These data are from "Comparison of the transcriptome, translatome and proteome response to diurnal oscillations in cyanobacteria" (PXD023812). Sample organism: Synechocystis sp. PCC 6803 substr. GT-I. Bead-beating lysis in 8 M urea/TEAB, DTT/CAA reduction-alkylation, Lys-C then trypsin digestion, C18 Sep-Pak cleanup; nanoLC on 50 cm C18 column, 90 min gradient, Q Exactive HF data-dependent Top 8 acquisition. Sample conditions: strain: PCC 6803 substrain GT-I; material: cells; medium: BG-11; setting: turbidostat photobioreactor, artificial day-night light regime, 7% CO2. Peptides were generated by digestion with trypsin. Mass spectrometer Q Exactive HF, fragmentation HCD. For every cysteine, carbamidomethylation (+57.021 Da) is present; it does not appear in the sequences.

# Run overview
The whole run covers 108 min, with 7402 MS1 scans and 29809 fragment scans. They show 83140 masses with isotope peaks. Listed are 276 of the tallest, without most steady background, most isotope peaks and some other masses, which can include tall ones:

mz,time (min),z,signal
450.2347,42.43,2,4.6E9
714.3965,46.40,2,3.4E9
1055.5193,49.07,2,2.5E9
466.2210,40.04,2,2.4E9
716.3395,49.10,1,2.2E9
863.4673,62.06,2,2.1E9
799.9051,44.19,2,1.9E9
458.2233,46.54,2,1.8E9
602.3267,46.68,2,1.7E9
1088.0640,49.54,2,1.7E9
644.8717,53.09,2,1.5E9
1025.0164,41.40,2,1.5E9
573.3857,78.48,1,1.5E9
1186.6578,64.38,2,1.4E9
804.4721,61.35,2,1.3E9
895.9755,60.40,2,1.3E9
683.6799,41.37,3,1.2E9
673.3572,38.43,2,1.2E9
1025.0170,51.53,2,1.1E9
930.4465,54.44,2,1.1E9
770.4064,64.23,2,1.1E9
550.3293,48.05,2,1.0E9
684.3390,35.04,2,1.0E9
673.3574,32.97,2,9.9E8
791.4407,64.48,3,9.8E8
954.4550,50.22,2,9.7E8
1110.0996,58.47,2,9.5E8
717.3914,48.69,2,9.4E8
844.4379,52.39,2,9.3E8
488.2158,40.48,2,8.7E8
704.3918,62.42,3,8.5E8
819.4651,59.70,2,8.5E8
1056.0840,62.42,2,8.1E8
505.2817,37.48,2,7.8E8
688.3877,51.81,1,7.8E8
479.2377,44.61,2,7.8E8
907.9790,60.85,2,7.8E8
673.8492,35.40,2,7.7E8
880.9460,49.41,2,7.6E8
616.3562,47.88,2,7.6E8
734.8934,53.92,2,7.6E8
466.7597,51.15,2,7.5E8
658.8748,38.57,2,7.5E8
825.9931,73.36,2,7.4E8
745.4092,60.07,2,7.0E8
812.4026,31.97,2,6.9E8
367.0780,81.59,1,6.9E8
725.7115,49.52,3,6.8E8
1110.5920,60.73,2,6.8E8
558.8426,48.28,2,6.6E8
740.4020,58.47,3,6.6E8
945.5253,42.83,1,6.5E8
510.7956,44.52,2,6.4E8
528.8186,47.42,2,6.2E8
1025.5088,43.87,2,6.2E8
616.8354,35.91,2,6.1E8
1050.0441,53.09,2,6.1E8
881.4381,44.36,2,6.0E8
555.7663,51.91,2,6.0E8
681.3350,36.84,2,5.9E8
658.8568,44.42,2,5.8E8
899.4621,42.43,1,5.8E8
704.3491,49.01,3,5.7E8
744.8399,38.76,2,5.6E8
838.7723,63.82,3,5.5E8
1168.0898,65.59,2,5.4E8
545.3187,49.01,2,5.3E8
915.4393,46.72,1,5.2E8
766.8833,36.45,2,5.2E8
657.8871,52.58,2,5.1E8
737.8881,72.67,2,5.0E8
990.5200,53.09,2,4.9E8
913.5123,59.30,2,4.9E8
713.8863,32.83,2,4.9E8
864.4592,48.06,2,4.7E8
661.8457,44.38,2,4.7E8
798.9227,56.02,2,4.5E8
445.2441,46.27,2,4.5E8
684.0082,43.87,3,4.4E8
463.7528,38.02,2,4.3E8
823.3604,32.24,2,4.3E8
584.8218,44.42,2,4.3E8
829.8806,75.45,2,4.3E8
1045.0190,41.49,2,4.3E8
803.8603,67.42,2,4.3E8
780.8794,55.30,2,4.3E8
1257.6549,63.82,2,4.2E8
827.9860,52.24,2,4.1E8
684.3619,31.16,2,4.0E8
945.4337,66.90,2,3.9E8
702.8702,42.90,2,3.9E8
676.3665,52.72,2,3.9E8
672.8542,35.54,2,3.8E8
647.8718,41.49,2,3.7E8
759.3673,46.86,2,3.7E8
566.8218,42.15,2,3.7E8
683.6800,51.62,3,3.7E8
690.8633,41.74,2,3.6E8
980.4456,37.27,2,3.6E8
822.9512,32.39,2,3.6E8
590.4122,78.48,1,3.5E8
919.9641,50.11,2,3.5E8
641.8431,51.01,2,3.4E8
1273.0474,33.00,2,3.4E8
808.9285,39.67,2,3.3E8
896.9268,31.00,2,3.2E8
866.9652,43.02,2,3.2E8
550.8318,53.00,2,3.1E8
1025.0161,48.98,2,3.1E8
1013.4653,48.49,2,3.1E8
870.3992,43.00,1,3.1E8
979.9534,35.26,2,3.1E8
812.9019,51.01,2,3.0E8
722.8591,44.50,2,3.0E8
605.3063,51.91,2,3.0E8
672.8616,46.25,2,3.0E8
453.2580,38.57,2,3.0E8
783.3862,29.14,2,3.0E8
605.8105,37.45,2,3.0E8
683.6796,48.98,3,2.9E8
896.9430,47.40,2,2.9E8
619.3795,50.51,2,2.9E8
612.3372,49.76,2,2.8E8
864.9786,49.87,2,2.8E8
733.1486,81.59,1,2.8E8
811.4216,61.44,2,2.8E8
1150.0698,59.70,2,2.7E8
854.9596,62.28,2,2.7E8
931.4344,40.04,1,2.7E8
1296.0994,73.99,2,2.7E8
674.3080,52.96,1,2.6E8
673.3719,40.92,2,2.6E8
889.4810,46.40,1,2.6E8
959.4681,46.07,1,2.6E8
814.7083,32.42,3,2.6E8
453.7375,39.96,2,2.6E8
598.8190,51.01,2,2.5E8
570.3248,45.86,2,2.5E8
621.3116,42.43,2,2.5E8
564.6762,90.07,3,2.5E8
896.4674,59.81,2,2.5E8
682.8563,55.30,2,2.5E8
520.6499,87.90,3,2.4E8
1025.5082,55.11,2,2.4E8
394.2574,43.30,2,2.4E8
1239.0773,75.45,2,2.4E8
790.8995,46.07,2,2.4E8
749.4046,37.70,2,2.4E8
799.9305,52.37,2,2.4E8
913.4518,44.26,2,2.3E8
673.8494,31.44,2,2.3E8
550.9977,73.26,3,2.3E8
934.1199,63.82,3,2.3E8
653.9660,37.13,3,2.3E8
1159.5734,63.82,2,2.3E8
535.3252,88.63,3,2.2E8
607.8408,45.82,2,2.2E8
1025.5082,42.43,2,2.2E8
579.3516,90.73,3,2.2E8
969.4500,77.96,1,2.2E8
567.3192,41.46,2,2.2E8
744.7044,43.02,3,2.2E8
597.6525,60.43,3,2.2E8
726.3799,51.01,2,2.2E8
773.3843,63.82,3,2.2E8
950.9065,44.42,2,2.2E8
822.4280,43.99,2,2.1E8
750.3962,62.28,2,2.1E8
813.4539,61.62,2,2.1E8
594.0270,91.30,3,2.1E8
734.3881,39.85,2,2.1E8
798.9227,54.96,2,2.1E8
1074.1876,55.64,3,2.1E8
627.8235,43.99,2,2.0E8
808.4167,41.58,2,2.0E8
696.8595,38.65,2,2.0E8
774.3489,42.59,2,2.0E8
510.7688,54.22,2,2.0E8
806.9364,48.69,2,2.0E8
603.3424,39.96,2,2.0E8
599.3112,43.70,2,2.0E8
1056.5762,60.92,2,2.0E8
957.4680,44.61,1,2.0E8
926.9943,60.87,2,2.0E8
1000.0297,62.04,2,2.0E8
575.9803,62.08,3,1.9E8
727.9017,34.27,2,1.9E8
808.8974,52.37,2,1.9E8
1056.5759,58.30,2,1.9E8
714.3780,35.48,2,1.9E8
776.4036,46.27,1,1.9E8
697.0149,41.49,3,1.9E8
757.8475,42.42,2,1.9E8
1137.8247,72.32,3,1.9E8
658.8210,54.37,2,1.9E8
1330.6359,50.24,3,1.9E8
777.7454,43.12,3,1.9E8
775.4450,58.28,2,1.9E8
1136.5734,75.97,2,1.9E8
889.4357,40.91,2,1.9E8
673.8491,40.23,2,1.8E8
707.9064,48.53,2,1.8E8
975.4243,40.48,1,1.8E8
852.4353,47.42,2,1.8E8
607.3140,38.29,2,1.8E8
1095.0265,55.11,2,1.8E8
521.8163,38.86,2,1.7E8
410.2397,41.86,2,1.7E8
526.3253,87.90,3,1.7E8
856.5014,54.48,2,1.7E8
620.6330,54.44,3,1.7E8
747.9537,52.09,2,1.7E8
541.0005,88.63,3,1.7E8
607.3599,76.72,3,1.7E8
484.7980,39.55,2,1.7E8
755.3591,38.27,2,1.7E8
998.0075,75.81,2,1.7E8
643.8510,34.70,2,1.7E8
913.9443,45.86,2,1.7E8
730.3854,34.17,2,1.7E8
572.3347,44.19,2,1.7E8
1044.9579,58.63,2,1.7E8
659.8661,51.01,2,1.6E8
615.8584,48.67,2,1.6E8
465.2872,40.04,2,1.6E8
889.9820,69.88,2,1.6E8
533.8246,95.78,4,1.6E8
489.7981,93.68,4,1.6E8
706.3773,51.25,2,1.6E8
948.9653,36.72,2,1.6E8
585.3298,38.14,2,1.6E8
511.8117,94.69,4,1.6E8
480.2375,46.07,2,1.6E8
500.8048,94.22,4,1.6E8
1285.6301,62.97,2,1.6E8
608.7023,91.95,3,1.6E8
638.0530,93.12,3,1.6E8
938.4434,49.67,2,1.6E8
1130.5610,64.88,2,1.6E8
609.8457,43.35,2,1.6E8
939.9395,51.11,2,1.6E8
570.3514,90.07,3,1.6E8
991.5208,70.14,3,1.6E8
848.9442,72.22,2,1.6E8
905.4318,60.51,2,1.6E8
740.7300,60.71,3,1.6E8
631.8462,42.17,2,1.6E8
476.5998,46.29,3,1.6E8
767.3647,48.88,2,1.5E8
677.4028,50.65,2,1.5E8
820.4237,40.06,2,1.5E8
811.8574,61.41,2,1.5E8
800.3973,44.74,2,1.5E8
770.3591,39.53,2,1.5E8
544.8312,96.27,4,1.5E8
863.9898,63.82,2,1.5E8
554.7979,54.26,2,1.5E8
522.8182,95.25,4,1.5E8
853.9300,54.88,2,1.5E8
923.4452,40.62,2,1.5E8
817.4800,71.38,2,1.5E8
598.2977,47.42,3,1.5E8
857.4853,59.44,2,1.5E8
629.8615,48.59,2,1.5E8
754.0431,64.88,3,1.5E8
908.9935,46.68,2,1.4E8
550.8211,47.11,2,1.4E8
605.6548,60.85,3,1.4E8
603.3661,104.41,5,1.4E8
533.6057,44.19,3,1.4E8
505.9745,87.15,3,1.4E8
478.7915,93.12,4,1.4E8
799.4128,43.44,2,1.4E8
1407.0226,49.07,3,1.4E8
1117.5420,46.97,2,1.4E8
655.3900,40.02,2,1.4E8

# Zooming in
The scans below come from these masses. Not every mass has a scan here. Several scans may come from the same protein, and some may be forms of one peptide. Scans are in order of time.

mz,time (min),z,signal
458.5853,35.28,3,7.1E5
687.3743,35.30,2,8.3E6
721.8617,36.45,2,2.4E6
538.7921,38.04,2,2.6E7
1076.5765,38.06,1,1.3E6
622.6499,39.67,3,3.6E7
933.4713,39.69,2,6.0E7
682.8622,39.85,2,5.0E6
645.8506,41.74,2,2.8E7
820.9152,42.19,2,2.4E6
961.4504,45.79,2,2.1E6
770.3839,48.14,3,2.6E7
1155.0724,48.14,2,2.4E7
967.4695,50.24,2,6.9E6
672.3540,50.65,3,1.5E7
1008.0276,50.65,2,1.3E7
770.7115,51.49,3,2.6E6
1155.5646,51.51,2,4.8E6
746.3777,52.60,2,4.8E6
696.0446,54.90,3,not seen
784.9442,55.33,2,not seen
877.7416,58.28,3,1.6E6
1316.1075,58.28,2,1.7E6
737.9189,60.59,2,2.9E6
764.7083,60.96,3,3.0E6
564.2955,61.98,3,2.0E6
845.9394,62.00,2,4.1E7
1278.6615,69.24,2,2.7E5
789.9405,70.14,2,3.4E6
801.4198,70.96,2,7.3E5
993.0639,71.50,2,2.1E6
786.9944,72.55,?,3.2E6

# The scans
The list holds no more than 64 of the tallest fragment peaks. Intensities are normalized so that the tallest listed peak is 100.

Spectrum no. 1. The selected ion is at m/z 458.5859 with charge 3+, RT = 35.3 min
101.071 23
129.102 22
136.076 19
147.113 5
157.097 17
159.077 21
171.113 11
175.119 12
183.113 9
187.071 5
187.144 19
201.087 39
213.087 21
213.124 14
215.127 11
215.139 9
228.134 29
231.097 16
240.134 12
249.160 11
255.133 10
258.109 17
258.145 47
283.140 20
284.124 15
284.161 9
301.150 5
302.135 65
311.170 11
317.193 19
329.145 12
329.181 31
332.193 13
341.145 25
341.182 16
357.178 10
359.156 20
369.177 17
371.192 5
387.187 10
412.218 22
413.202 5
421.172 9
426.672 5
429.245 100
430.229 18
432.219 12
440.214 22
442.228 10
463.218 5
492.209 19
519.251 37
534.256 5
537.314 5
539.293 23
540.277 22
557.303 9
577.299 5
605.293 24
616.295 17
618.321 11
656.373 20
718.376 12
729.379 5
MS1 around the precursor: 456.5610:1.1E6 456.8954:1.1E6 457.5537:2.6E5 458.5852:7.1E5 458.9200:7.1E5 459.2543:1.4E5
Marked peaks: 147.113 (y1); 332.193 (y3); 429.245 (y4); 215.127 (y4++); 557.303 (y5); 656.373 (y6); 463.218 (b4); 534.256 (b5); 605.293 (b6); 718.376 (b7); 129.102 (y1-H2O); 258.145 (y2-NH3); 412.218 (y4-NH3); 540.277 (y5-NH3); 249.160 (a2); 577.299 (a6); 258.109 (int. ADA); 283.140 (int. QPG); 329.145 (int. ADAA); 371.192 (int. DAAL); 421.172 (int. YADA); 101.071 (Q immonium); 136.076 (Y immonium)
Potential peptides:
* IYADAALVQPGQK: 0.99
Protein: L-glutamate gamma-semialdehyde dehydrogenase (putA, P74275)

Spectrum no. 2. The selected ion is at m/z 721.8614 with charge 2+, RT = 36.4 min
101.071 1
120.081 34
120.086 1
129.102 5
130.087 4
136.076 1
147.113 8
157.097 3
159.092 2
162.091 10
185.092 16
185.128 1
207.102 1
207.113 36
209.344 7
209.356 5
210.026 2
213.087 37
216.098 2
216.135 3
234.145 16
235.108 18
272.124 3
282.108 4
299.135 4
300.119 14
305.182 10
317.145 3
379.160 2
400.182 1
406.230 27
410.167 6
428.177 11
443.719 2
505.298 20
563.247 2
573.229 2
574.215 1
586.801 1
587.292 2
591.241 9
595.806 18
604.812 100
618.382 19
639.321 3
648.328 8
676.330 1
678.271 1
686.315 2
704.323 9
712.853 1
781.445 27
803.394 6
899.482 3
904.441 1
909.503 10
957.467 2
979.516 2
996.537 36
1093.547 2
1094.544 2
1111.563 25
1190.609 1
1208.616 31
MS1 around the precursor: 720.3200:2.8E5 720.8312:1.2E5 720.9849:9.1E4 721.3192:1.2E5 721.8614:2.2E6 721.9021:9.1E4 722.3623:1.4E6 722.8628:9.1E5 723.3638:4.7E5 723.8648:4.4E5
Marked peaks: 147.113 (y1); 234.145 (y2); 305.182 (y3); 406.230 (y4); 505.298 (y5); 618.382 (y6); 781.445 (y7); 909.503 (y8); 996.537 (y9); 1111.563 (y10); 1208.616 (y11); 604.812 (y11++); 648.328 (y12++); 235.108 (b2); 129.102 (y1-H2O); 130.087 (y1-NH3); 216.135 (y2-H2O); 979.516 (y9-NH3); 1093.547 (y10-H2O); 1094.544 (y10-NH3); 1190.609 (y11-H2O); 595.806 (y11-H2O++); 639.321 (y12-H2O++); 207.113 (a2); 712.853 (precursor-H2O++); 157.097 (int. SP-CO); 185.092 (int. SP); 213.087 (int. PD); 216.098 (int. SQ); 282.108 (int. SPD-H2O); 300.119 (int. SPD); 379.160 (int. SQY); 428.177 (int. PDSQ); 591.241 (int. PDSQY); 704.323 (int. PDSQYI); 101.071 (Q immonium); 120.081 (F immonium); 136.076 (Y immonium)
Potential peptides:
* FSPDSQYIVTASK: 0.99
Protein: Uncharacterized WD repeat-containing protein sll0163 (sll0163, Q55563)

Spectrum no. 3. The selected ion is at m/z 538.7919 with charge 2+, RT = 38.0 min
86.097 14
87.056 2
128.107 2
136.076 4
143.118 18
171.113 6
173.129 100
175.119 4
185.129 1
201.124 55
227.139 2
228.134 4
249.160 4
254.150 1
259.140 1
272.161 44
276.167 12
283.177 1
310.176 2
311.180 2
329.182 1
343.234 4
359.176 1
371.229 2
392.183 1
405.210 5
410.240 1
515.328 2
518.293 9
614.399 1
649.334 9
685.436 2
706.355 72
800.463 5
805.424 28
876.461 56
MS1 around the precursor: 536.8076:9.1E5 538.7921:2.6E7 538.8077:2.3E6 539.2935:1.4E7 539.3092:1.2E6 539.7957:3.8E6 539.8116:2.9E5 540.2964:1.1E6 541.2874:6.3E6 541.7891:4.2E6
Marked peaks: 175.119 (y1); 276.167 (y2); 405.210 (y3); 518.293 (y4); 649.334 (y5); 706.355 (y6); 805.424 (y7); 876.461 (y8); 201.124 (b2); 272.161 (b3); 371.229 (b4); 259.140 (y2-NH3); 254.150 (b3-H2O); 410.240 (b5-H2O); 173.129 (a2); 343.234 (a4); 143.118 (int. AV-CO); 171.113 (int. AV); 185.129 (int. IA); 228.134 (int. AVG); 359.176 (int. AVGM); 86.097 (L/I immonium)
Potential peptides:
* SIAVGMIETR: 0.99
Protein: Carboxysome shell protein CcmK2 (ccmK2, P72761)

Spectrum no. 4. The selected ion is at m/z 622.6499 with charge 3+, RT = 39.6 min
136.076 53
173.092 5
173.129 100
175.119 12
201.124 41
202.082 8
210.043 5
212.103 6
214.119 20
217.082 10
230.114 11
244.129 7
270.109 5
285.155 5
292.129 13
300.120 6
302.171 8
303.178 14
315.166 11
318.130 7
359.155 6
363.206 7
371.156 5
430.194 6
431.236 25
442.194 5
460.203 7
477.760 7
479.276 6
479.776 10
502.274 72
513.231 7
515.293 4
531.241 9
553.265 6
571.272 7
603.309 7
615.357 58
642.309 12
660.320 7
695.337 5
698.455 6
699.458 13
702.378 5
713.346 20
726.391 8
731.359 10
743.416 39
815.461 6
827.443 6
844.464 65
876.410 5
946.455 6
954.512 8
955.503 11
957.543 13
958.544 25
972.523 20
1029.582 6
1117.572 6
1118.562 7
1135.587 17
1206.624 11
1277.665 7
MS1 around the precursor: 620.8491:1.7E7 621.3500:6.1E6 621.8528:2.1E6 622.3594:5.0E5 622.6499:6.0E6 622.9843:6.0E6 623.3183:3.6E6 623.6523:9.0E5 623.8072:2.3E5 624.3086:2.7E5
Marked peaks: 175.119 (y1); 303.178 (y2); 431.236 (y3); 502.274 (y4); 615.357 (y5); 743.416 (y6); 844.464 (y7); 972.523 (y8); 1135.587 (y9); 1206.624 (y10); 1277.665 (y11); 201.124 (b2); 302.171 (b3); 660.320 (b7); 731.359 (b8); 726.391 (y6-NH3); 827.443 (y7-NH3); 954.512 (y8-H2O); 955.503 (y8-NH3); 477.760 (y8-H2O++); 1117.572 (y9-H2O); 1118.562 (y9-NH3); 571.272 (b6-H2O); 642.309 (b7-H2O); 713.346 (b8-H2O); 876.410 (b9-H2O); 173.129 (a2); 173.092 (int. TA); 212.103 (int. QT-H2O); 214.119 (int. AAA); 217.082 (int. TD); 230.114 (int. QT); 244.129 (int. TAA); 292.129 (int. YQ); 300.120 (int. TDT-H2O); 318.130 (int. TDT); 359.155 (int. DTAA); 136.076 (Y immonium)
Potential peptides:
* SLTDTAAAYQTQLAQQR: 0.99
Protein: Membrane-associated protein Vipp1 (vipp1, Q55707)
Likely interfering peptide: SNILLVGPTGSGK/2 at m/z 621.86, with 202.082 (b2); 315.166 (b3); 603.309 (y7); 702.378 (y8); 815.461 (y9)

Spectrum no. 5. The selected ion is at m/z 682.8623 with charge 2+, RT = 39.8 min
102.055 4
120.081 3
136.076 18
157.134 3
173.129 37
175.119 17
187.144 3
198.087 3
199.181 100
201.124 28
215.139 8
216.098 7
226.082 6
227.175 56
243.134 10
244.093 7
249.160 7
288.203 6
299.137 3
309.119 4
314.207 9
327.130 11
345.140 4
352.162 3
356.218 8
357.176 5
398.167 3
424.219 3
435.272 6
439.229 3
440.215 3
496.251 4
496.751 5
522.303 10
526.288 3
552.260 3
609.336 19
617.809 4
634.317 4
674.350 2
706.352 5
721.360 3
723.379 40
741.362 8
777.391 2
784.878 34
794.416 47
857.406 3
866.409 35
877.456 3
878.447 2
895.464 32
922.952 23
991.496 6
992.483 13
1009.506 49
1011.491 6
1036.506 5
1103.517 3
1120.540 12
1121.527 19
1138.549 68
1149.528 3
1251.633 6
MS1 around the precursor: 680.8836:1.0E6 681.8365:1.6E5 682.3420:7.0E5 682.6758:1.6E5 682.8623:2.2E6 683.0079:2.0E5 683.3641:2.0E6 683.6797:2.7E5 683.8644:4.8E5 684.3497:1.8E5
Marked peaks: 175.119 (y1); 288.203 (y2); 435.272 (y3); 522.303 (y4); 609.336 (y5); 723.379 (y6); 794.416 (y7); 895.464 (y8); 1009.506 (y9); 1138.549 (y10); 1251.633 (y11); 227.175 (b2); 356.218 (b3); 706.352 (y6-NH3); 777.391 (y7-NH3); 877.456 (y8-H2O); 439.229 (y8-H2O++); 991.496 (y9-H2O); 992.483 (y9-NH3); 496.251 (y9-H2O++); 1120.540 (y10-H2O); 1121.527 (y10-NH3); 617.809 (y11-NH3++); 199.181 (a2); 674.350 (precursor-NH3++); 198.087 (int. NT-H2O); 215.139 (int. LE-CO); 216.098 (int. NT); 226.082 (int. EN-H2O); 243.134 (int. LE); 244.093 (int. EN); 327.130 (int. ENT-H2O); 345.140 (int. ENT); 357.176 (int. LEN); 102.055 (E immonium); 120.081 (F immonium)
Potential peptides:
* LLENTANSSFLR: 0.99
Protein: L-glutamate gamma-semialdehyde dehydrogenase (putA, P74275)

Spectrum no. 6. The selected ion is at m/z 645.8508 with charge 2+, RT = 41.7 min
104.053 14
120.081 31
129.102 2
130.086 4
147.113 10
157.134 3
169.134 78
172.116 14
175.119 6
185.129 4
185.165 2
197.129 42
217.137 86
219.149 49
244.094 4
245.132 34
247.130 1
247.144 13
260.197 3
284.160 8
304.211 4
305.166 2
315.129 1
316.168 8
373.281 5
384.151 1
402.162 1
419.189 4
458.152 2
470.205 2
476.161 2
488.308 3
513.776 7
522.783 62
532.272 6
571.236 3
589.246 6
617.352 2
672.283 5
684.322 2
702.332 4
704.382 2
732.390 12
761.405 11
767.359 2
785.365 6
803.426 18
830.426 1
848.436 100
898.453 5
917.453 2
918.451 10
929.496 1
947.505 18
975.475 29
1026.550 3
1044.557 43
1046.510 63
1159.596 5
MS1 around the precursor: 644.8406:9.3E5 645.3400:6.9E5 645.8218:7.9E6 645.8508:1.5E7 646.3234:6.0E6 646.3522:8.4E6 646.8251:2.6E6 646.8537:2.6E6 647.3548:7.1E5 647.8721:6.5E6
Marked peaks: 147.113 (y1); 260.197 (y2); 373.281 (y3); 488.308 (y4); 617.352 (y5); 704.382 (y6); 761.405 (y7); 848.436 (y8); 947.505 (y9); 1044.557 (y10); 522.783 (y10++); 247.144 (b2); 129.102 (y1-H2O); 130.086 (y1-NH3); 830.426 (y8-H2O); 929.496 (y9-H2O); 1026.550 (y10-H2O); 513.776 (y10-H2O++); 219.149 (a2); 169.134 (int. VP-CO); 197.129 (int. VP); 284.160 (int. PVS); 120.081 (F immonium)
Potential peptides:
* FVPVSGSEDLIK: 0.99
Protein: Slr1658 protein (slr1658, P74659)

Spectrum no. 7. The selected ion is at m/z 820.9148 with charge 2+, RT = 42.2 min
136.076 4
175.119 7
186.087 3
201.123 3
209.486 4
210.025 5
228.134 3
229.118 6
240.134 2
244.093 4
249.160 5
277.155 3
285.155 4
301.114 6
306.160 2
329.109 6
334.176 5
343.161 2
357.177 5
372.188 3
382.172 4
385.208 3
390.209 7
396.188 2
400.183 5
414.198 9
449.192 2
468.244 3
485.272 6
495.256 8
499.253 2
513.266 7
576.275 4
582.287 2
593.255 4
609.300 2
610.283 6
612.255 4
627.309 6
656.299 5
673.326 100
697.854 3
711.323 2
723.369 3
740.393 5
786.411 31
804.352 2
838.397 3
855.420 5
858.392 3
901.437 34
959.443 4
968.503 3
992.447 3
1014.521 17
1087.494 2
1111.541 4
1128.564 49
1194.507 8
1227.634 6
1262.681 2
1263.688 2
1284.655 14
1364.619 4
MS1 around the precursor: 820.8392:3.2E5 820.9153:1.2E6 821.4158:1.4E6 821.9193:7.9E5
Marked peaks: 175.119 (y1); 390.209 (y3); 576.275 (y5); 673.326 (y6); 786.411 (y7); 901.437 (y8); 1014.521 (y9); 1128.564 (y10); 1227.634 (y11); 1284.655 (y12); 229.118 (b2); 357.177 (b3); 414.198 (b4); 513.266 (b5); 627.309 (b6); 740.393 (b7); 855.420 (b8); 968.503 (b9); 656.299 (y6-NH3); 499.253 (y9-NH3++); 1111.541 (y10-NH3); 697.854 (y13-H2O++); 396.188 (b4-H2O); 495.256 (b5-H2O); 609.300 (b6-H2O); 610.283 (b6-NH3); 723.369 (b7-NH3); 838.397 (b8-NH3); 201.123 (a2); 485.272 (a5); 186.087 (int. QG); 228.134 (int. NL); 244.093 (int. DQ); 285.155 (int. QGV); 301.114 (int. DQG); 343.161 (int. NLD); 400.183 (int. DQGV)
Potential peptides:
* LDQGVNLDIPGETNR: 0.99
Protein: L-glutamate gamma-semialdehyde dehydrogenase (putA, P74275)

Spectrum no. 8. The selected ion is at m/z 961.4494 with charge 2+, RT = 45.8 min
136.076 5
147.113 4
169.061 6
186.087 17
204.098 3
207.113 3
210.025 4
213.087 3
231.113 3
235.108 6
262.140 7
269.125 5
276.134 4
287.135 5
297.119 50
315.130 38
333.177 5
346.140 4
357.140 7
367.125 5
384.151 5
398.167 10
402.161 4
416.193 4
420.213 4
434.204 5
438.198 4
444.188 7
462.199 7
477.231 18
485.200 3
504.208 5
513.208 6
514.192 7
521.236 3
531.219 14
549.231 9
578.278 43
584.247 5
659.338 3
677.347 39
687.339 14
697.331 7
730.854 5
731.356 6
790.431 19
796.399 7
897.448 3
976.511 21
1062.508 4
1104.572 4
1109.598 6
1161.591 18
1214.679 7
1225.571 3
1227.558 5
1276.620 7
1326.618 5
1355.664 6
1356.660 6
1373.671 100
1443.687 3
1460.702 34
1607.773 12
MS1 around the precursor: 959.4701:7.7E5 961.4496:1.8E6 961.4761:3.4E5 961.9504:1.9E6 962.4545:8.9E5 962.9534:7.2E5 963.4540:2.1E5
Marked peaks: 147.113 (y1); 262.140 (y2); 333.177 (y3); 420.213 (y4); 477.231 (y5); 578.278 (y6); 677.347 (y7); 790.431 (y8); 976.511 (y9); 1104.572 (y10); 1161.591 (y11); 1276.620 (y12); 1373.671 (y13); 687.339 (y13++); 1460.702 (y14); 730.854 (y14++); 1607.773 (y15); 315.130 (b3); 462.199 (b4); 549.231 (b5); 659.338 (y7-H2O); 1355.664 (y13-H2O); 1443.687 (y14-NH3); 169.061 (b2-H2O); 297.119 (b3-H2O); 444.188 (b4-H2O); 531.219 (b5-H2O); 1326.618 (b12-H2O); 287.135 (a3); 434.204 (a4); 521.236 (a5); 186.087 (int. GQ); 207.113 (int. FS-CO); 213.087 (int. PD); 235.108 (int. FS); 276.134 (int. QF); 357.140 (int. SPDG); 398.167 (int. PDGQ); 584.247 (int. PDGQW); 697.331 (int. PDGQWI); 731.356 (y14++ isotope); 1356.660 (y13-H2O isotope)
Potential peptides:
* EGQFSPDGQWIVTGSADK: 0.99
Protein: Uncharacterized WD repeat-containing protein sll0163 (sll0163, Q55563)

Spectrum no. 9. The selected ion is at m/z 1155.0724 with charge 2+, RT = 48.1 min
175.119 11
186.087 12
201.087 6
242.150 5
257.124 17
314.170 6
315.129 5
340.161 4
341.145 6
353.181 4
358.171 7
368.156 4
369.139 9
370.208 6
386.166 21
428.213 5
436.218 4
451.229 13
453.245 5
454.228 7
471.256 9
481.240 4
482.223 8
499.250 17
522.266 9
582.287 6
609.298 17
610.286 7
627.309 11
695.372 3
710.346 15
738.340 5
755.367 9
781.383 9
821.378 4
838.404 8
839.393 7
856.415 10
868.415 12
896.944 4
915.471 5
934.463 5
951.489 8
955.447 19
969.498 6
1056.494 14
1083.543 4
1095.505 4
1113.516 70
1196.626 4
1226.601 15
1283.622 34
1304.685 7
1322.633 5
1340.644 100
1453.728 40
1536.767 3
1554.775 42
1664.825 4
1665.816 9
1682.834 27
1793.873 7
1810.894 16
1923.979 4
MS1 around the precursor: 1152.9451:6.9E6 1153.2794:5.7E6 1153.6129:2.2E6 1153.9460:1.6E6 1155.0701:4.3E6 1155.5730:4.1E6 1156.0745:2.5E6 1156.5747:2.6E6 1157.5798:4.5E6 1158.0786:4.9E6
Marked peaks: 175.119 (y1); 451.229 (y3); 522.266 (y4); 609.298 (y5); 710.346 (y6); 781.383 (y7); 868.415 (y8); 955.447 (y9); 1056.494 (y10); 1113.516 (y11); 1226.601 (y12); 1283.622 (y13); 1340.644 (y14); 1453.728 (y15); 1554.775 (y16); 1682.834 (y17); 1810.894 (y18); 1923.979 (y19); 186.087 (b2); 257.124 (b3); 386.166 (b4); 499.250 (b5); 627.309 (b6); 755.367 (b7); 856.415 (b8); 969.498 (b9); 1083.543 (b11); 1196.626 (b12); 1095.505 (y11-H2O); 1322.633 (y14-H2O); 1536.767 (y16-H2O); 1664.825 (y17-H2O); 1665.816 (y17-NH3); 1793.873 (y18-NH3); 896.944 (y18-H2O++); 368.156 (b4-H2O); 369.139 (b4-NH3); 481.240 (b5-H2O); 482.223 (b5-NH3); 610.286 (b6-NH3); 738.340 (b7-NH3); 838.404 (b8-H2O); 839.393 (b8-NH3); 951.489 (b9-H2O); 358.171 (a4); 471.256 (a5); 201.087 (int. AE); 242.150 (int. LQ); 314.170 (int. AEL); 315.129 (int. NAE); 370.208 (int. LQQ); 428.213 (int. NAEL)
Potential peptides:
* ANAELQQTLGGLGTSSATSAFER: 0.99
Protein: Membrane-associated protein Vipp1 (vipp1, Q55707)

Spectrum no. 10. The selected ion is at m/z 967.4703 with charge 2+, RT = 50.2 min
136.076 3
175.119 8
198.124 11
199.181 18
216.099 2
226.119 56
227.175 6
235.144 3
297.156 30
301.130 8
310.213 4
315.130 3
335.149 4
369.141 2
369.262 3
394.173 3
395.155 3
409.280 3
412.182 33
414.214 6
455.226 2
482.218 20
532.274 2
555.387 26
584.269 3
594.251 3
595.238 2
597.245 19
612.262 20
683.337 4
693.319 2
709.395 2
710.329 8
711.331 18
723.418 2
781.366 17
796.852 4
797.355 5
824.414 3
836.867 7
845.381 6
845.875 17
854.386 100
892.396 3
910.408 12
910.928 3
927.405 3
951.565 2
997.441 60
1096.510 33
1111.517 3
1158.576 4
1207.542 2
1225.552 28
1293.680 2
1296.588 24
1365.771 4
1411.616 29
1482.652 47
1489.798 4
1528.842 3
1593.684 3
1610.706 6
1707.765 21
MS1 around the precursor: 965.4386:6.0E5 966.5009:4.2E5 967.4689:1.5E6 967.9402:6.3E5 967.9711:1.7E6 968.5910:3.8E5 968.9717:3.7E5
Marked peaks: 175.119 (y1); 335.149 (y2); 482.218 (y3); 597.245 (y4); 710.329 (y5); 781.366 (y6); 910.408 (y7); 997.441 (y8); 1096.510 (y9); 1225.552 (y10); 1296.588 (y11); 1411.616 (y12); 1482.652 (y13); 1610.706 (y14); 1707.765 (y15); 854.386 (y15++); 910.928 (y16++); 227.175 (b2); 709.395 (b7); 892.396 (y7-H2O); 1207.542 (y10-H2O); 1593.684 (y14-NH3); 796.852 (y14-H2O++); 845.381 (y15-H2O++); 845.875 (y15-NH3++); 199.181 (a2); 198.124 (int. PQ-CO); 226.119 (int. PQ); 297.156 (int. PQA); 315.130 (int. QAD); 412.182 (int. PQAD); 612.262 (int. PQADAE); 797.355 (y14-H2O++ isotope)
Potential peptides:
* IIPQADAEVSEAIDFCR: 0.99
Protein: L-glutamate gamma-semialdehyde dehydrogenase (putA, P74275)

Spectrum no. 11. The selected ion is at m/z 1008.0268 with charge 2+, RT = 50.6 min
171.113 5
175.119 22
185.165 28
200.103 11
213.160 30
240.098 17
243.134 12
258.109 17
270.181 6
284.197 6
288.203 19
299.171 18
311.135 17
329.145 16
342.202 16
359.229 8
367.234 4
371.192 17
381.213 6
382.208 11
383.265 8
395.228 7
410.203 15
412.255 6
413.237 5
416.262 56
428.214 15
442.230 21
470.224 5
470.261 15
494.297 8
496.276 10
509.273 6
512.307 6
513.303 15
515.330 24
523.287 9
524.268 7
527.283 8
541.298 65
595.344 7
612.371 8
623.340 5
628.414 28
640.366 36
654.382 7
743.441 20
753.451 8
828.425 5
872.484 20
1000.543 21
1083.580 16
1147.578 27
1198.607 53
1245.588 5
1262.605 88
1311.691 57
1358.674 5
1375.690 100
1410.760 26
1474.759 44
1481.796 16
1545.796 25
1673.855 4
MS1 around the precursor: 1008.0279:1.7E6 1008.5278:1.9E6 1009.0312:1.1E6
Marked peaks: 175.119 (y1); 288.203 (y2); 416.262 (y3); 515.330 (y4); 628.414 (y5); 743.441 (y6); 872.484 (y7); 1000.543 (y8); 1147.578 (y9); 1262.605 (y10); 1375.690 (y11); 1474.759 (y12); 1545.796 (y13); 1673.855 (y14); 213.160 (b2); 342.202 (b3); 470.261 (b4); 541.298 (b5); 640.366 (b6); 753.451 (b7); 1083.580 (y9-CH4SO); 1198.607 (y10-CH4SO); 1245.588 (y10-NH3); 1311.691 (y11-CH4SO); 1358.674 (y11-NH3); 1410.760 (y12-CH4SO); 1481.796 (y13-CH4SO); 828.425 (y14-H2O++); 523.287 (b5-H2O); 524.268 (b5-NH3); 623.340 (b6-NH3); 185.165 (a2); 513.303 (a5); 612.371 (a6); 171.113 (int. AV); 200.103 (int. QA); 240.098 (int. EQ-H2O); 243.134 (int. LE); 258.109 (int. EQ); 284.197 (int. AVI); 299.171 (int. QAV); 311.135 (int. EQA-H2O); 329.145 (int. EQA); 371.192 (int. LEQ); 412.255 (int. QAVI); 428.214 (int. EQAV); 442.230 (int. LEQA)
Potential peptides:
* VLEQAVIDM[+15.9949]QEDLVQLR: 0.99
Protein: Membrane-associated protein Vipp1 (vipp1, Q55707)

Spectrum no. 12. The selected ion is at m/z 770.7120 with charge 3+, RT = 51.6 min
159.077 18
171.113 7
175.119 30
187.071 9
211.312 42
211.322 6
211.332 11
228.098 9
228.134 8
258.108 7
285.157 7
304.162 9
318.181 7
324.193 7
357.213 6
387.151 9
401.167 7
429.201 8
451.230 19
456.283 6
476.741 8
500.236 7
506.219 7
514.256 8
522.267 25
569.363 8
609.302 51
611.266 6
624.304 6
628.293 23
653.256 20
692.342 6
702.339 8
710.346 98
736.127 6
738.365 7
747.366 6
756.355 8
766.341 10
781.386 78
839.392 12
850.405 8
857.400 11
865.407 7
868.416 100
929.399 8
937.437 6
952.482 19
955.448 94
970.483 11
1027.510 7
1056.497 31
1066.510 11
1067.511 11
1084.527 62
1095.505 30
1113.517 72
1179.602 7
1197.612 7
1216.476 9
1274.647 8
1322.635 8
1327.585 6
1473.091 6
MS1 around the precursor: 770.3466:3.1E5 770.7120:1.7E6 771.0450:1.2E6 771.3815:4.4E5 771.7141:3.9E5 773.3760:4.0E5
Relative to scan 9, the neutral mass is about 0.98 Da heavier. Recurring here: scan 9's y4, y5, y6, y7, y8, y9, y10 and y11. Moved by the same mass: scan 9's b2 to 187.071, b3 to 258.108, b4 to 387.151, b5 to 500.236, b6 to 628.293.
Marked peaks: 175.119 (y1); 304.162 (y2); 451.230 (y3); 522.267 (y4); 609.302 (y5); 710.346 (y6); 781.386 (y7); 868.416 (y8); 955.448 (y9); 1056.497 (y10); 1113.517 (y11); 187.071 (b2); 258.108 (b3); 387.151 (b4); 500.236 (b5); 628.293 (b6); 756.355 (b7); 857.400 (b8); 970.483 (b9); 1027.510 (b10); 1084.527 (b11); 1197.612 (b12); 692.342 (y6-H2O); 850.405 (y8-H2O); 937.437 (y9-H2O); 1095.505 (y11-H2O); 1322.635 (y14-H2O); 611.266 (b6-NH3); 839.392 (b8-H2O); 952.482 (b9-H2O); 1066.510 (b11-H2O); 1179.602 (b12-H2O); 159.077 (a2); 171.113 (int. LG); 228.134 (int. LGG); 285.157 (int. GGLG); 429.201 (int. N[+0.9840]AEL); 1067.511 (b11-H2O isotope)
Potential peptides:
* AN[+0.9840]AELQQTLGGLGTSSATSAFER: 0.98
Protein: Membrane-associated protein Vipp1 (vipp1, Q55707)

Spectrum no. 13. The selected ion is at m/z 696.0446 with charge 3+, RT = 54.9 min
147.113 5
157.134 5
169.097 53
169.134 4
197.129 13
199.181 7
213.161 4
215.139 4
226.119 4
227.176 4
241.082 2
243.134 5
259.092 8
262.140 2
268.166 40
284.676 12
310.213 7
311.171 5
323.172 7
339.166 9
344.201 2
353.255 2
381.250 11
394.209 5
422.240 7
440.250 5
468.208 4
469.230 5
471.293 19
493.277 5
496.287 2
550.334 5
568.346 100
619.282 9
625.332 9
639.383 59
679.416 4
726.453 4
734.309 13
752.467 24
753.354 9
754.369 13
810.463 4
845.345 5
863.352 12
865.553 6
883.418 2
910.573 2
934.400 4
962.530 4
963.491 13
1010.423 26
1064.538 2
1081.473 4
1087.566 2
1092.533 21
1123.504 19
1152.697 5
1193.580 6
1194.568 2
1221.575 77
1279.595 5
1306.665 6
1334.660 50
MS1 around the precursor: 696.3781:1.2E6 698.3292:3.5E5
Marked peaks: 147.113 (y1); 471.293 (y4); 568.346 (y5); 284.676 (y5++); 639.383 (y6); 752.467 (y7); 865.553 (y8); 339.166 (b3); 468.208 (b4); 753.354 (b6); 963.491 (b8); 1092.533 (b9); 1221.575 (b10); 1334.660 (b11); 311.171 (a3); 1064.538 (a9); 1193.580 (a10); 1306.665 (a11); 169.097 (int. AP); 199.181 (int. LI-CO); 215.139 (int. LE-CO); 226.119 (int. PQ); 227.176 (int. LI); 241.082 (int. EE-H2O); 243.134 (int. LE); 259.092 (int. EE); 323.172 (int. PPQ); 394.209 (int. APPQ); 422.240 (int. PPQV); 469.230 (int. PIEE); 496.287 (int. ERPI)
Potential peptides:
* [-17.0265]-QNLEERPIEELIAPPQVK: 0.99
Protein: L-glutamate gamma-semialdehyde dehydrogenase (putA, P74275)

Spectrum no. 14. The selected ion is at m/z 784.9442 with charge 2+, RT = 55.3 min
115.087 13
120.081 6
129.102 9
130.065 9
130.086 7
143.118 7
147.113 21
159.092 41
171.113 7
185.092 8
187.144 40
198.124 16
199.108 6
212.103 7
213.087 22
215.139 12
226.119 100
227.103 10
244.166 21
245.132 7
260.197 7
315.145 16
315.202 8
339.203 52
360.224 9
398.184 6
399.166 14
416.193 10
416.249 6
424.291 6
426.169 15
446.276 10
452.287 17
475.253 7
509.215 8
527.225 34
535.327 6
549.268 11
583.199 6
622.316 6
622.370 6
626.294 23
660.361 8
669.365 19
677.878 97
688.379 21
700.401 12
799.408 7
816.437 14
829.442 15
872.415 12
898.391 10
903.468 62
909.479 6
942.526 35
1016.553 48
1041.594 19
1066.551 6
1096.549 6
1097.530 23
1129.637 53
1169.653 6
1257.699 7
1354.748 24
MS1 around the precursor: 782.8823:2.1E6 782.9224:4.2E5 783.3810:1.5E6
Marked peaks: 147.113 (y1); 260.197 (y2); 446.276 (y3); 688.379 (y6); 816.437 (y7); 903.468 (y8); 1016.553 (y9); 1129.637 (y10); 1257.699 (y11); 1354.748 (y12); 677.878 (y12++); 215.139 (b2); 129.102 (y1-H2O); 130.086 (y1-NH3); 799.408 (y7-NH3); 669.365 (y12-NH3++); 535.327 (b5-H2O); 187.144 (a2); 198.124 (int. PQ-CO); 226.119 (int. PQ); 315.145 (int. QW); 339.203 (int. LPQ); 452.287 (int. LPQL); 159.092 (W immonium)
Potential peptides:
* TLPQLLSQGGQWLK: 0.99
Protein: Uncharacterized WD repeat-containing protein sll0163 (sll0163, Q55563)

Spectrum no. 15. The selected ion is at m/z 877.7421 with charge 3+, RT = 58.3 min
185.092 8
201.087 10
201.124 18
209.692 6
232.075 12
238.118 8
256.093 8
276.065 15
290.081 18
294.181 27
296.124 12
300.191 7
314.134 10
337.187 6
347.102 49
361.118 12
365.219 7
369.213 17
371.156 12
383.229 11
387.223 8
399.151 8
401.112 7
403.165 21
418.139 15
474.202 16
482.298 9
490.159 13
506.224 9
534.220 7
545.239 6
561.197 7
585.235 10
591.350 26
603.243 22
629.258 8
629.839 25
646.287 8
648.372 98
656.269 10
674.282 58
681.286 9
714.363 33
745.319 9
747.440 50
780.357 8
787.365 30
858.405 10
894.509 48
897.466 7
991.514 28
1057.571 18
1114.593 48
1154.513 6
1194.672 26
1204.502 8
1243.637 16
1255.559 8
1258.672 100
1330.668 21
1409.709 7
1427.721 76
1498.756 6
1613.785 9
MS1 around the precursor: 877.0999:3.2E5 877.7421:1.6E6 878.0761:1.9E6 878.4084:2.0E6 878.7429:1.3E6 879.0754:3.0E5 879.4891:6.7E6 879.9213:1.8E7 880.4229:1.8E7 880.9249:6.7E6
Marked peaks: 294.181 (y2); 591.350 (y5); 648.372 (y6); 747.440 (y7); 894.509 (y8); 1057.571 (y9); 1114.593 (y10); 1243.637 (y11); 1330.668 (y12); 1427.721 (y13); 714.363 (y13++); 1498.756 (y14); 1613.785 (y15); 201.087 (b2); 361.118 (b3); 490.159 (b4); 603.243 (b5); 674.282 (b6); 787.365 (b7); 858.405 (b8); 1204.502 (b11); 365.219 (y7-H2O++); 1409.709 (y13-H2O); 585.235 (b5-H2O); 656.269 (b6-H2O); 646.287 (a6); 185.092 (int. PS); 201.124 (int. TV); 232.075 (int. AC); 276.065 (int. CD); 290.081 (int. EC); 296.124 (int. PSE-H2O); 314.134 (int. PSE); 347.102 (int. ACD); 371.156 (int. DAPS); 403.165 (int. CEL); 418.139 (int. ACDA); 474.202 (int. CELA); 534.220 (int. PSEGY); 681.286 (int. PSEGYF)
Potential peptides:
* AECELAIACDAPSEGYFVGPTVFK: 0.99
Protein: L-glutamate gamma-semialdehyde dehydrogenase (putA, P74275)

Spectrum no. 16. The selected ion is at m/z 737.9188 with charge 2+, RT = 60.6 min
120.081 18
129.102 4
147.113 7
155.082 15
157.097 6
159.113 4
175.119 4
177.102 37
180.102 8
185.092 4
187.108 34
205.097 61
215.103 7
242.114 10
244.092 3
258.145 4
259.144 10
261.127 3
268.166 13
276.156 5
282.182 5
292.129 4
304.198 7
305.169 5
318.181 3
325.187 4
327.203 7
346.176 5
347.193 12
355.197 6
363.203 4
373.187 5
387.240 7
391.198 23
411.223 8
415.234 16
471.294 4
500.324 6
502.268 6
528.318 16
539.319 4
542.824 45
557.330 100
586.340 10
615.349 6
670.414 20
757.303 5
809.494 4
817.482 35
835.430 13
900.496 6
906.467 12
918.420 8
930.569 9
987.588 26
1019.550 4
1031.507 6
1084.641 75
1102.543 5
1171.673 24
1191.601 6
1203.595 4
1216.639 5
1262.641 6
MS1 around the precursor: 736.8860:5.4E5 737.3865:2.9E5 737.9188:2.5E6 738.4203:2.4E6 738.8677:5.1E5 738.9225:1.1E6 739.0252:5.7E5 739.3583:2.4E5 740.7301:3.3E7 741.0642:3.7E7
Marked peaks: 147.113 (y1); 276.156 (y2); 347.193 (y3); 557.330 (y5); 670.414 (y6); 817.482 (y7); 930.569 (y8); 987.588 (y9); 1084.641 (y10); 542.824 (y10++); 1171.673 (y11); 586.340 (y11++); 205.097 (b2); 391.198 (b4); 129.102 (y1-H2O); 258.145 (y2-H2O); 539.319 (y5-H2O); 373.187 (b4-H2O); 900.496 (b9-H2O); 177.102 (a2); 363.203 (a4); 155.082 (int. PG); 157.097 (int. SP-CO); 159.113 (int. VS-CO); 185.092 (int. SP); 187.108 (int. VS); 242.114 (int. SPG); 268.166 (int. PGL); 282.182 (int. PIA); 318.181 (int. GLF); 355.197 (int. SPGL); 411.223 (int. PIAE); 415.234 (int. PGLF); 471.294 (int. LFIP); 528.318 (int. PGLFI); 120.081 (F immonium)
Potential peptides:
* GFVSPGLFIPIAEK: 0.99
Protein: Regulatory components of sensory transduction system (slr1588, Q79EE5)
Likely interfering peptide: DVAGDLAGEVLFDR/2 at m/z 738.87, with 175.119 (y1); 215.103 (b2); 835.430 (y7); 906.467 (y8); 1019.550 (y9); 1191.601 (y11); 1262.641 (y12)

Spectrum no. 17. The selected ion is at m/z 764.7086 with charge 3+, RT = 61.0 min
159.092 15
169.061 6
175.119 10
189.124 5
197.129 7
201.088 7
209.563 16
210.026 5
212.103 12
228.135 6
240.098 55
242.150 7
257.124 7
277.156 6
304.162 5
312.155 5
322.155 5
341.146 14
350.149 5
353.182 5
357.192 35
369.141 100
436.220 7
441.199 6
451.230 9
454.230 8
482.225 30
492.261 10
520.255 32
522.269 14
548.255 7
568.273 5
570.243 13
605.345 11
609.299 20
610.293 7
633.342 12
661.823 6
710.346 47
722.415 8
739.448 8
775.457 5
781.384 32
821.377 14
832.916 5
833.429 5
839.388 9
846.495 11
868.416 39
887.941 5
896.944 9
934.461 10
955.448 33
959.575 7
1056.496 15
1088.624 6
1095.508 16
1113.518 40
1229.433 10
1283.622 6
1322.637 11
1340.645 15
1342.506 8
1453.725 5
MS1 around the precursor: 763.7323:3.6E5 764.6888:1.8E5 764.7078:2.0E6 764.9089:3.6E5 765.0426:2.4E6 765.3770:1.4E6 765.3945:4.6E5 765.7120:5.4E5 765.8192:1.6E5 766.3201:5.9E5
Relative to scan 9, the neutral mass is about 17.03 Da lighter. The peaks in common include that scan's y7, y8, y9, y10, y11, y13, y14 and y15. Shifted by that mass: that scan's b2 to 169.061, b3 to 240.098, b4 to 369.141, b5 to 482.225, b8 to 839.388.
Marked peaks: 175.119 (y1); 304.162 (y2); 451.230 (y3); 522.269 (y4); 609.299 (y5); 710.346 (y6); 781.384 (y7); 868.416 (y8); 955.448 (y9); 1056.496 (y10); 1113.518 (y11); 1283.622 (y13); 1340.645 (y14); 1453.725 (y15); 169.061 (b2); 240.098 (b3); 369.141 (b4); 482.225 (b5); 839.388 (b8); 1095.508 (y11-H2O); 548.255 (y11-H2O++); 1322.637 (y14-H2O); 661.823 (y14-H2O++); 832.916 (y17-H2O++); 896.944 (y18-H2O++); 821.377 (b8-H2O); 934.461 (b9-H2O); 212.103 (a3); 341.146 (a4); 454.230 (a5); 201.088 (int. AE); 228.135 (int. LGG); 242.150 (int. LQ); 257.124 (int. QQ)
Potential peptides:
* AN[-17.0265]AELQQTLGGLGTSSATSAFER: 0.70
Protein: Membrane-associated protein Vipp1 (vipp1, Q55707), if the peptide is right

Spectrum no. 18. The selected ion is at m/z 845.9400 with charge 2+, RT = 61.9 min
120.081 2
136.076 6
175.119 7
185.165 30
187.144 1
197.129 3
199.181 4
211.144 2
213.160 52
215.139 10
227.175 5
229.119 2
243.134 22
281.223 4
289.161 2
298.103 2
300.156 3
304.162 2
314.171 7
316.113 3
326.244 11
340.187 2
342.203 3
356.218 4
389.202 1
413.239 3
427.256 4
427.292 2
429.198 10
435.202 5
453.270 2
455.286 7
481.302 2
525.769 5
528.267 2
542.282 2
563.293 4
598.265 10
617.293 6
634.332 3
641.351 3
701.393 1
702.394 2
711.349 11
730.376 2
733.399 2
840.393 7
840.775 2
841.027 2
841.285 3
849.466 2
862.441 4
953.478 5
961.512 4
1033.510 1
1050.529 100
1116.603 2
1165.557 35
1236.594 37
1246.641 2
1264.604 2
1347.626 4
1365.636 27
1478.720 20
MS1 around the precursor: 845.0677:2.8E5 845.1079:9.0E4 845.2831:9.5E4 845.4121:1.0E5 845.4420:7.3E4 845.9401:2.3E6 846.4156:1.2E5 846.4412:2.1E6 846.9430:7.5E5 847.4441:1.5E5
Marked peaks: 175.119 (y1); 304.162 (y2); 435.202 (y3); 598.265 (y4); 711.349 (y5); 840.393 (y6); 953.478 (y7); 1050.529 (y8); 525.769 (y8++); 1165.557 (y9); 1236.594 (y10); 1365.636 (y11); 1478.720 (y12); 213.160 (b2); 326.244 (b3); 455.286 (b4); 641.351 (b6); 1033.510 (y8-NH3); 1347.626 (y11-H2O); 185.165 (a2); 427.292 (a4); 199.181 (int. LL-CO); 211.144 (int. PL); 215.139 (int. LE-CO); 227.175 (int. LL); 243.134 (int. LE); 298.103 (int. EAD-H2O); 314.171 (int. LEA); 316.113 (int. EAD); 340.187 (int. PLE); 356.218 (int. LLE); 427.256 (int. LLEA); 429.198 (int. LEAD); 453.270 (int. PLEL); 136.076 (Y immonium)
Potential peptides:
* VLLEADPLELYMER: 0.99
Protein: Slr1658 protein (slr1658, P74659)

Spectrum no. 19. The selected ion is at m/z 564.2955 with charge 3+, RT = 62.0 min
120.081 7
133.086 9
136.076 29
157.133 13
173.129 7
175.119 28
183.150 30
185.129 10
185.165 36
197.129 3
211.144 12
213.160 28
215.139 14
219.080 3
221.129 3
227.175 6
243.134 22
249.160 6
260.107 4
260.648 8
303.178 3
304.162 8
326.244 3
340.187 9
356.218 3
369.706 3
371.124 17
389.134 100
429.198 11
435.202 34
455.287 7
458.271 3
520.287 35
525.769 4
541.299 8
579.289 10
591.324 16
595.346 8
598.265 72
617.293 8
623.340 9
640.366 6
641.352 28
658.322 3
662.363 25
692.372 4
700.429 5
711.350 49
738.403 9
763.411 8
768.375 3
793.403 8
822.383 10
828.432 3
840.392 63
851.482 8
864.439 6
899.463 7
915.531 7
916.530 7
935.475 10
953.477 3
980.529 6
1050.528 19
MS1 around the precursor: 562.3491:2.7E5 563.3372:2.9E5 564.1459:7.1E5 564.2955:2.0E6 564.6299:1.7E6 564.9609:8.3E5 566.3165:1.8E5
Same neutral mass as scan 18, at another charge and at about the same time. The peaks in common include that scan's y2, y3, y4, y5, y6, y7, y8 and y8++.
Marked peaks: 175.119 (y1); 304.162 (y2); 435.202 (y3); 598.265 (y4); 711.350 (y5); 840.392 (y6); 953.477 (y7); 1050.528 (y8); 525.769 (y8++); 213.160 (b2); 326.244 (b3); 455.287 (b4); 641.352 (b6); 738.403 (b7); 851.482 (b8); 980.529 (b9); 822.383 (y6-H2O); 935.475 (y7-H2O); 623.340 (b6-H2O); 185.165 (a2); 183.150 (int. PL-CO); 211.144 (int. PL); 215.139 (int. LE-CO); 227.175 (int. LL); 243.134 (int. LE); 340.187 (int. PLE); 356.218 (int. LLE); 429.198 (int. LEAD); 136.076 (Y immonium)
Potential peptides:
* VLLEADPLELYMER: 0.99
Protein: Slr1658 protein (slr1658, P74659)

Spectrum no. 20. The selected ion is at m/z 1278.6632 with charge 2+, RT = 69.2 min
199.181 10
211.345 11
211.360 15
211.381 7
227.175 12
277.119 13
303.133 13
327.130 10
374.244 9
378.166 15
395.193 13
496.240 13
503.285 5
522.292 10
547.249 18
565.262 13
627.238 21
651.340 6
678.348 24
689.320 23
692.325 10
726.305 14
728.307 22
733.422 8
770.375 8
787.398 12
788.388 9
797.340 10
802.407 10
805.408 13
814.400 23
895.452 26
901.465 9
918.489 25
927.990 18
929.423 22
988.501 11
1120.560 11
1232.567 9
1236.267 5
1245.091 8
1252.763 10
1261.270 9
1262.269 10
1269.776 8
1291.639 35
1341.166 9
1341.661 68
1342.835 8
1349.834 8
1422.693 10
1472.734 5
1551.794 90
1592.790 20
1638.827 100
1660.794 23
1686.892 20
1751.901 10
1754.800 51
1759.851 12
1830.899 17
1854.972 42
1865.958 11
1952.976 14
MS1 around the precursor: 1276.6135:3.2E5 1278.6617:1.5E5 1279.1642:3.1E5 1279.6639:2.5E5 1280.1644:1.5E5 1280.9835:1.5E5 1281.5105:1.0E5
Marked peaks: 522.292 (y4); 651.340 (y5); 814.400 (y6); 929.423 (y7); 1341.661 (y11); 1551.794 (y13); 1638.827 (y14); 1751.901 (y15); 1865.958 (y16); 1952.976 (y17); 227.175 (b2); 374.244 (b3); 503.285 (b4); 805.408 (b7); 918.489 (b8); 787.398 (b7-H2O); 788.388 (b7-NH3); 901.465 (b8-NH3); 988.501 (b9-NH3); 199.181 (a2); 277.119 (int. FE); 378.166 (int. FET)
Potential peptides:
* LIFETSNISPLPTTIDYEN[+0.9840]FIK: 0.90
Protein: Slr1658 protein (slr1658, P74659)

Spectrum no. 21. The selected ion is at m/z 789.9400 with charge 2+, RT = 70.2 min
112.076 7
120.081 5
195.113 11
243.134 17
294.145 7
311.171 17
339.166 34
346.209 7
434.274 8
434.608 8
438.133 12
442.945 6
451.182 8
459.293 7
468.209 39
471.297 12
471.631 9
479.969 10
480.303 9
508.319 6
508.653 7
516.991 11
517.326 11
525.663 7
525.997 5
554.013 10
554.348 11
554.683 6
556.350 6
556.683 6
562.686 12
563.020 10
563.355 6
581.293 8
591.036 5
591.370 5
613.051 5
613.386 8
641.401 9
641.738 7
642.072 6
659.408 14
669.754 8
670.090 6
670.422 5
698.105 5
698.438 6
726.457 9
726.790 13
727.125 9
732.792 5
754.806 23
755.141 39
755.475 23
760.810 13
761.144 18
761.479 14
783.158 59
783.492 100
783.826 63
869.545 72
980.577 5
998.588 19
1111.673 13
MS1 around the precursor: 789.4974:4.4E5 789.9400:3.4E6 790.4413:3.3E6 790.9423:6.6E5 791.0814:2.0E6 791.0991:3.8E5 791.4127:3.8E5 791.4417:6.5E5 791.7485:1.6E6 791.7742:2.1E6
Marked peaks: 346.209 (y3); 459.293 (y4); 659.408 (y6); 869.545 (y8); 998.588 (y9); 1111.673 (y10); 339.166 (b3); 468.209 (b4); 581.293 (b5); 641.401 (y6-H2O); 980.577 (y9-H2O); 451.182 (b4-NH3); 311.171 (a3)
Potential peptides:
* [-17.0265]-QNLELEPISLLQAK: 0.99
Protein: Uncharacterized WD repeat-containing protein sll0163 (sll0163, Q55563)

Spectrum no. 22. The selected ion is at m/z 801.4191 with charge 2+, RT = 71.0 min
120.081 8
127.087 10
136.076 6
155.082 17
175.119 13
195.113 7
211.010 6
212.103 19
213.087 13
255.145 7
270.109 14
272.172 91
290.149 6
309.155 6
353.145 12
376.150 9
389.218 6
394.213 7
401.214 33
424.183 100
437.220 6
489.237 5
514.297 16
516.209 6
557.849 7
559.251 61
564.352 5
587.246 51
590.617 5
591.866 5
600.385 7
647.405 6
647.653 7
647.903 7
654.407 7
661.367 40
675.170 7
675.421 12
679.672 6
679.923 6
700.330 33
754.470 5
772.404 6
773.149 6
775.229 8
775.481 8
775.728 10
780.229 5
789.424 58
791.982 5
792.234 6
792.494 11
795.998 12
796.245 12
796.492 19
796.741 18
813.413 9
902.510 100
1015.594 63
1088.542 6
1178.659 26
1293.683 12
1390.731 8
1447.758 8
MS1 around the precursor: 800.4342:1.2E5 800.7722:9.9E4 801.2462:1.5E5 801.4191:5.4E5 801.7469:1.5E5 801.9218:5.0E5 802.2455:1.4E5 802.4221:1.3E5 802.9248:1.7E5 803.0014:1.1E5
Marked peaks: 175.119 (y1); 272.172 (y2); 401.214 (y3); 514.297 (y4); 661.367 (y5); 789.424 (y6); 902.510 (y7); 1015.594 (y8); 1178.659 (y9); 1293.683 (y10); 1390.731 (y11); 1447.758 (y12); 155.082 (b2); 212.103 (b3); 309.155 (b4); 424.183 (b5); 587.246 (b6); 700.330 (b7); 813.413 (b8); 1088.542 (b10); 255.145 (y2-NH3); 772.404 (y6-NH3); 127.087 (a2); 559.251 (a6); 213.087 (int. PD); 270.109 (int. GPD); 376.150 (int. PDY); 389.218 (int. LQF); 489.237 (int. PDYL); 120.081 (F immonium); 136.076 (Y immonium)
Potential peptides:
* [+26.0157]-AGGPDYLLQFLEPR: 0.90
Protein: L-glutamate gamma-semialdehyde dehydrogenase (putA, P74275)

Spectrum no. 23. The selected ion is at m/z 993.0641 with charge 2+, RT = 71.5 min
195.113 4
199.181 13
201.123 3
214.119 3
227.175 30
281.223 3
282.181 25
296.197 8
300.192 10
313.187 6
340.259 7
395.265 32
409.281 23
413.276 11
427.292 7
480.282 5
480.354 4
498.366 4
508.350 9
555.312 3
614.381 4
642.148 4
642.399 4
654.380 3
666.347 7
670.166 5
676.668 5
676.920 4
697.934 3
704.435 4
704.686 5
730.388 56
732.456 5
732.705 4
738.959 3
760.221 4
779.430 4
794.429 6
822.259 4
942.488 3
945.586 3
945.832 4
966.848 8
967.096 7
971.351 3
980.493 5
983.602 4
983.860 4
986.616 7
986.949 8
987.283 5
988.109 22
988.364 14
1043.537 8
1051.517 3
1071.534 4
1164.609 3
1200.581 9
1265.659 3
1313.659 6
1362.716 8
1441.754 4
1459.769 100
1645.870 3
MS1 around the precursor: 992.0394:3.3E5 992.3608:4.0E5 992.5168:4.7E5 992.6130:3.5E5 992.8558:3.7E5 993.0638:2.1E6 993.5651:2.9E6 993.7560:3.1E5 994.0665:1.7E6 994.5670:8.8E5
Marked peaks: 794.429 (y6); 980.493 (y8); 1164.609 (y10); 1265.659 (y11); 1362.716 (y12); 1459.769 (y13); 730.388 (y13++); 1645.870 (y15); 227.175 (b2); 340.259 (b3); 427.292 (b4); 1441.754 (y13-H2O); 409.281 (b4-H2O); 508.350 (b5-H2O); 199.181 (a2); 195.113 (int. PP); 201.123 (int. IS); 282.181 (int. ISV-H2O); 300.192 (int. ISV); 413.276 (int. LISV); 480.282 (int. PPTAI)
Potential peptides:
* LLISVPPTAIADLYEELK: 0.99
Protein: Uncharacterized WD repeat-containing protein sll0163 (sll0163, Q55563)

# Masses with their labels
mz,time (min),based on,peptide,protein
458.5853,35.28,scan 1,IYADAALVQPGQK,putA
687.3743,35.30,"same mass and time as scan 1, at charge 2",IYADAALVQPGQK,putA
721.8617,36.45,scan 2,FSPDSQYIVTASK,sll0163
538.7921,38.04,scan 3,SIAVGMIETR,ccmK2
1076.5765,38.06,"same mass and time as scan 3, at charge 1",SIAVGMIETR,ccmK2
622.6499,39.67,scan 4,SLTDTAAAYQTQLAQQR,vipp1
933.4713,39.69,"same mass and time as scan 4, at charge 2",SLTDTAAAYQTQLAQQR,vipp1
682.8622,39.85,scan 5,LLENTANSSFLR,putA
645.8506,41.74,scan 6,FVPVSGSEDLIK,Slr1658 protein (P74659)
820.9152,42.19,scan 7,LDQGVNLDIPGETNR,putA
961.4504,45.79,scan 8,EGQFSPDGQWIVTGSADK,sll0163
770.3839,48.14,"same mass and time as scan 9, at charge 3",ANAELQQTLGGLGTSSATSAFER,vipp1
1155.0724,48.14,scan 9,ANAELQQTLGGLGTSSATSAFER,vipp1
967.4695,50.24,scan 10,IIPQADAEVSEAIDFCR,putA
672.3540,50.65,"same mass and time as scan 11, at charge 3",VLEQAVIDM[+15.9949]QEDLVQLR,vipp1
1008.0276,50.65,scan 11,VLEQAVIDM[+15.9949]QEDLVQLR,vipp1
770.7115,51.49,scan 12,AN[+0.9840]AELQQTLGGLGTSSATSAFER,vipp1
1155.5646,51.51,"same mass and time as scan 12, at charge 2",AN[+0.9840]AELQQTLGGLGTSSATSAFER,vipp1
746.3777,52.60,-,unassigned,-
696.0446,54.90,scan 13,[-17.0265]-QNLEERPIEELIAPPQVK,putA
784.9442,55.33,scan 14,TLPQLLSQGGQWLK,sll0163
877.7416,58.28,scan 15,AECELAIACDAPSEGYFVGPTVFK,putA
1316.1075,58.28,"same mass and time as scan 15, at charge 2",AECELAIACDAPSEGYFVGPTVFK,putA
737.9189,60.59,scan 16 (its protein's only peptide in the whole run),GFVSPGLFIPIAEK,Regulatory components of sensory transduction system (Q79EE5) (rests on one peptide)
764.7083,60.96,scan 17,AN[-17.0265]AELQQTLGGLGTSSATSAFER (uncertain),"vipp1, if the peptide is right"
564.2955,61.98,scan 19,VLLEADPLELYMER,Slr1658 protein (P74659)
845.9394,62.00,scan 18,VLLEADPLELYMER,Slr1658 protein (P74659)
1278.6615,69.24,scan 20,LIFETSNISPLPTTIDYEN[+0.9840]FIK,Slr1658 protein (P74659)
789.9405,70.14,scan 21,[-17.0265]-QNLELEPISLLQAK,sll0163
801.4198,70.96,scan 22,[+26.0157]-AGGPDYLLQFLEPR,putA
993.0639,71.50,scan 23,LLISVPPTAIADLYEELK,sll0163
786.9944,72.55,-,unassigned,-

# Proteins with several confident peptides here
- Scans 1, 5, 7, 10, 13, 15 and 22: 7 peptides of L-glutamate gamma-semialdehyde dehydrogenase (putA, P74275). These scans cover residues 430-459, 590-606, 615-629, 729-741, 843-866 and 958-971 of its 990 residues.
- Scans 2, 8, 14, 21 and 23: 5 peptides of Uncharacterized WD repeat-containing protein sll0163 (sll0163, Q55563). These scans cover residues 190-203, 652-669, 1388-1405, 1432-1444 and 1660-1673 of its 1693 residues.
- Scans 4, 9, 11 and 12: 3 peptides of Membrane-associated protein Vipp1 (vipp1, Q55707). These scans cover residues 28-44, 96-112 and 148-170 of its 267 residues. Scan 17 may belong here too.
- Scans 6, 18, 19 and 20: 3 peptides of Slr1658 protein (slr1658, P74659). These scans cover residues 111-146 and 177-188 of its 199 residues.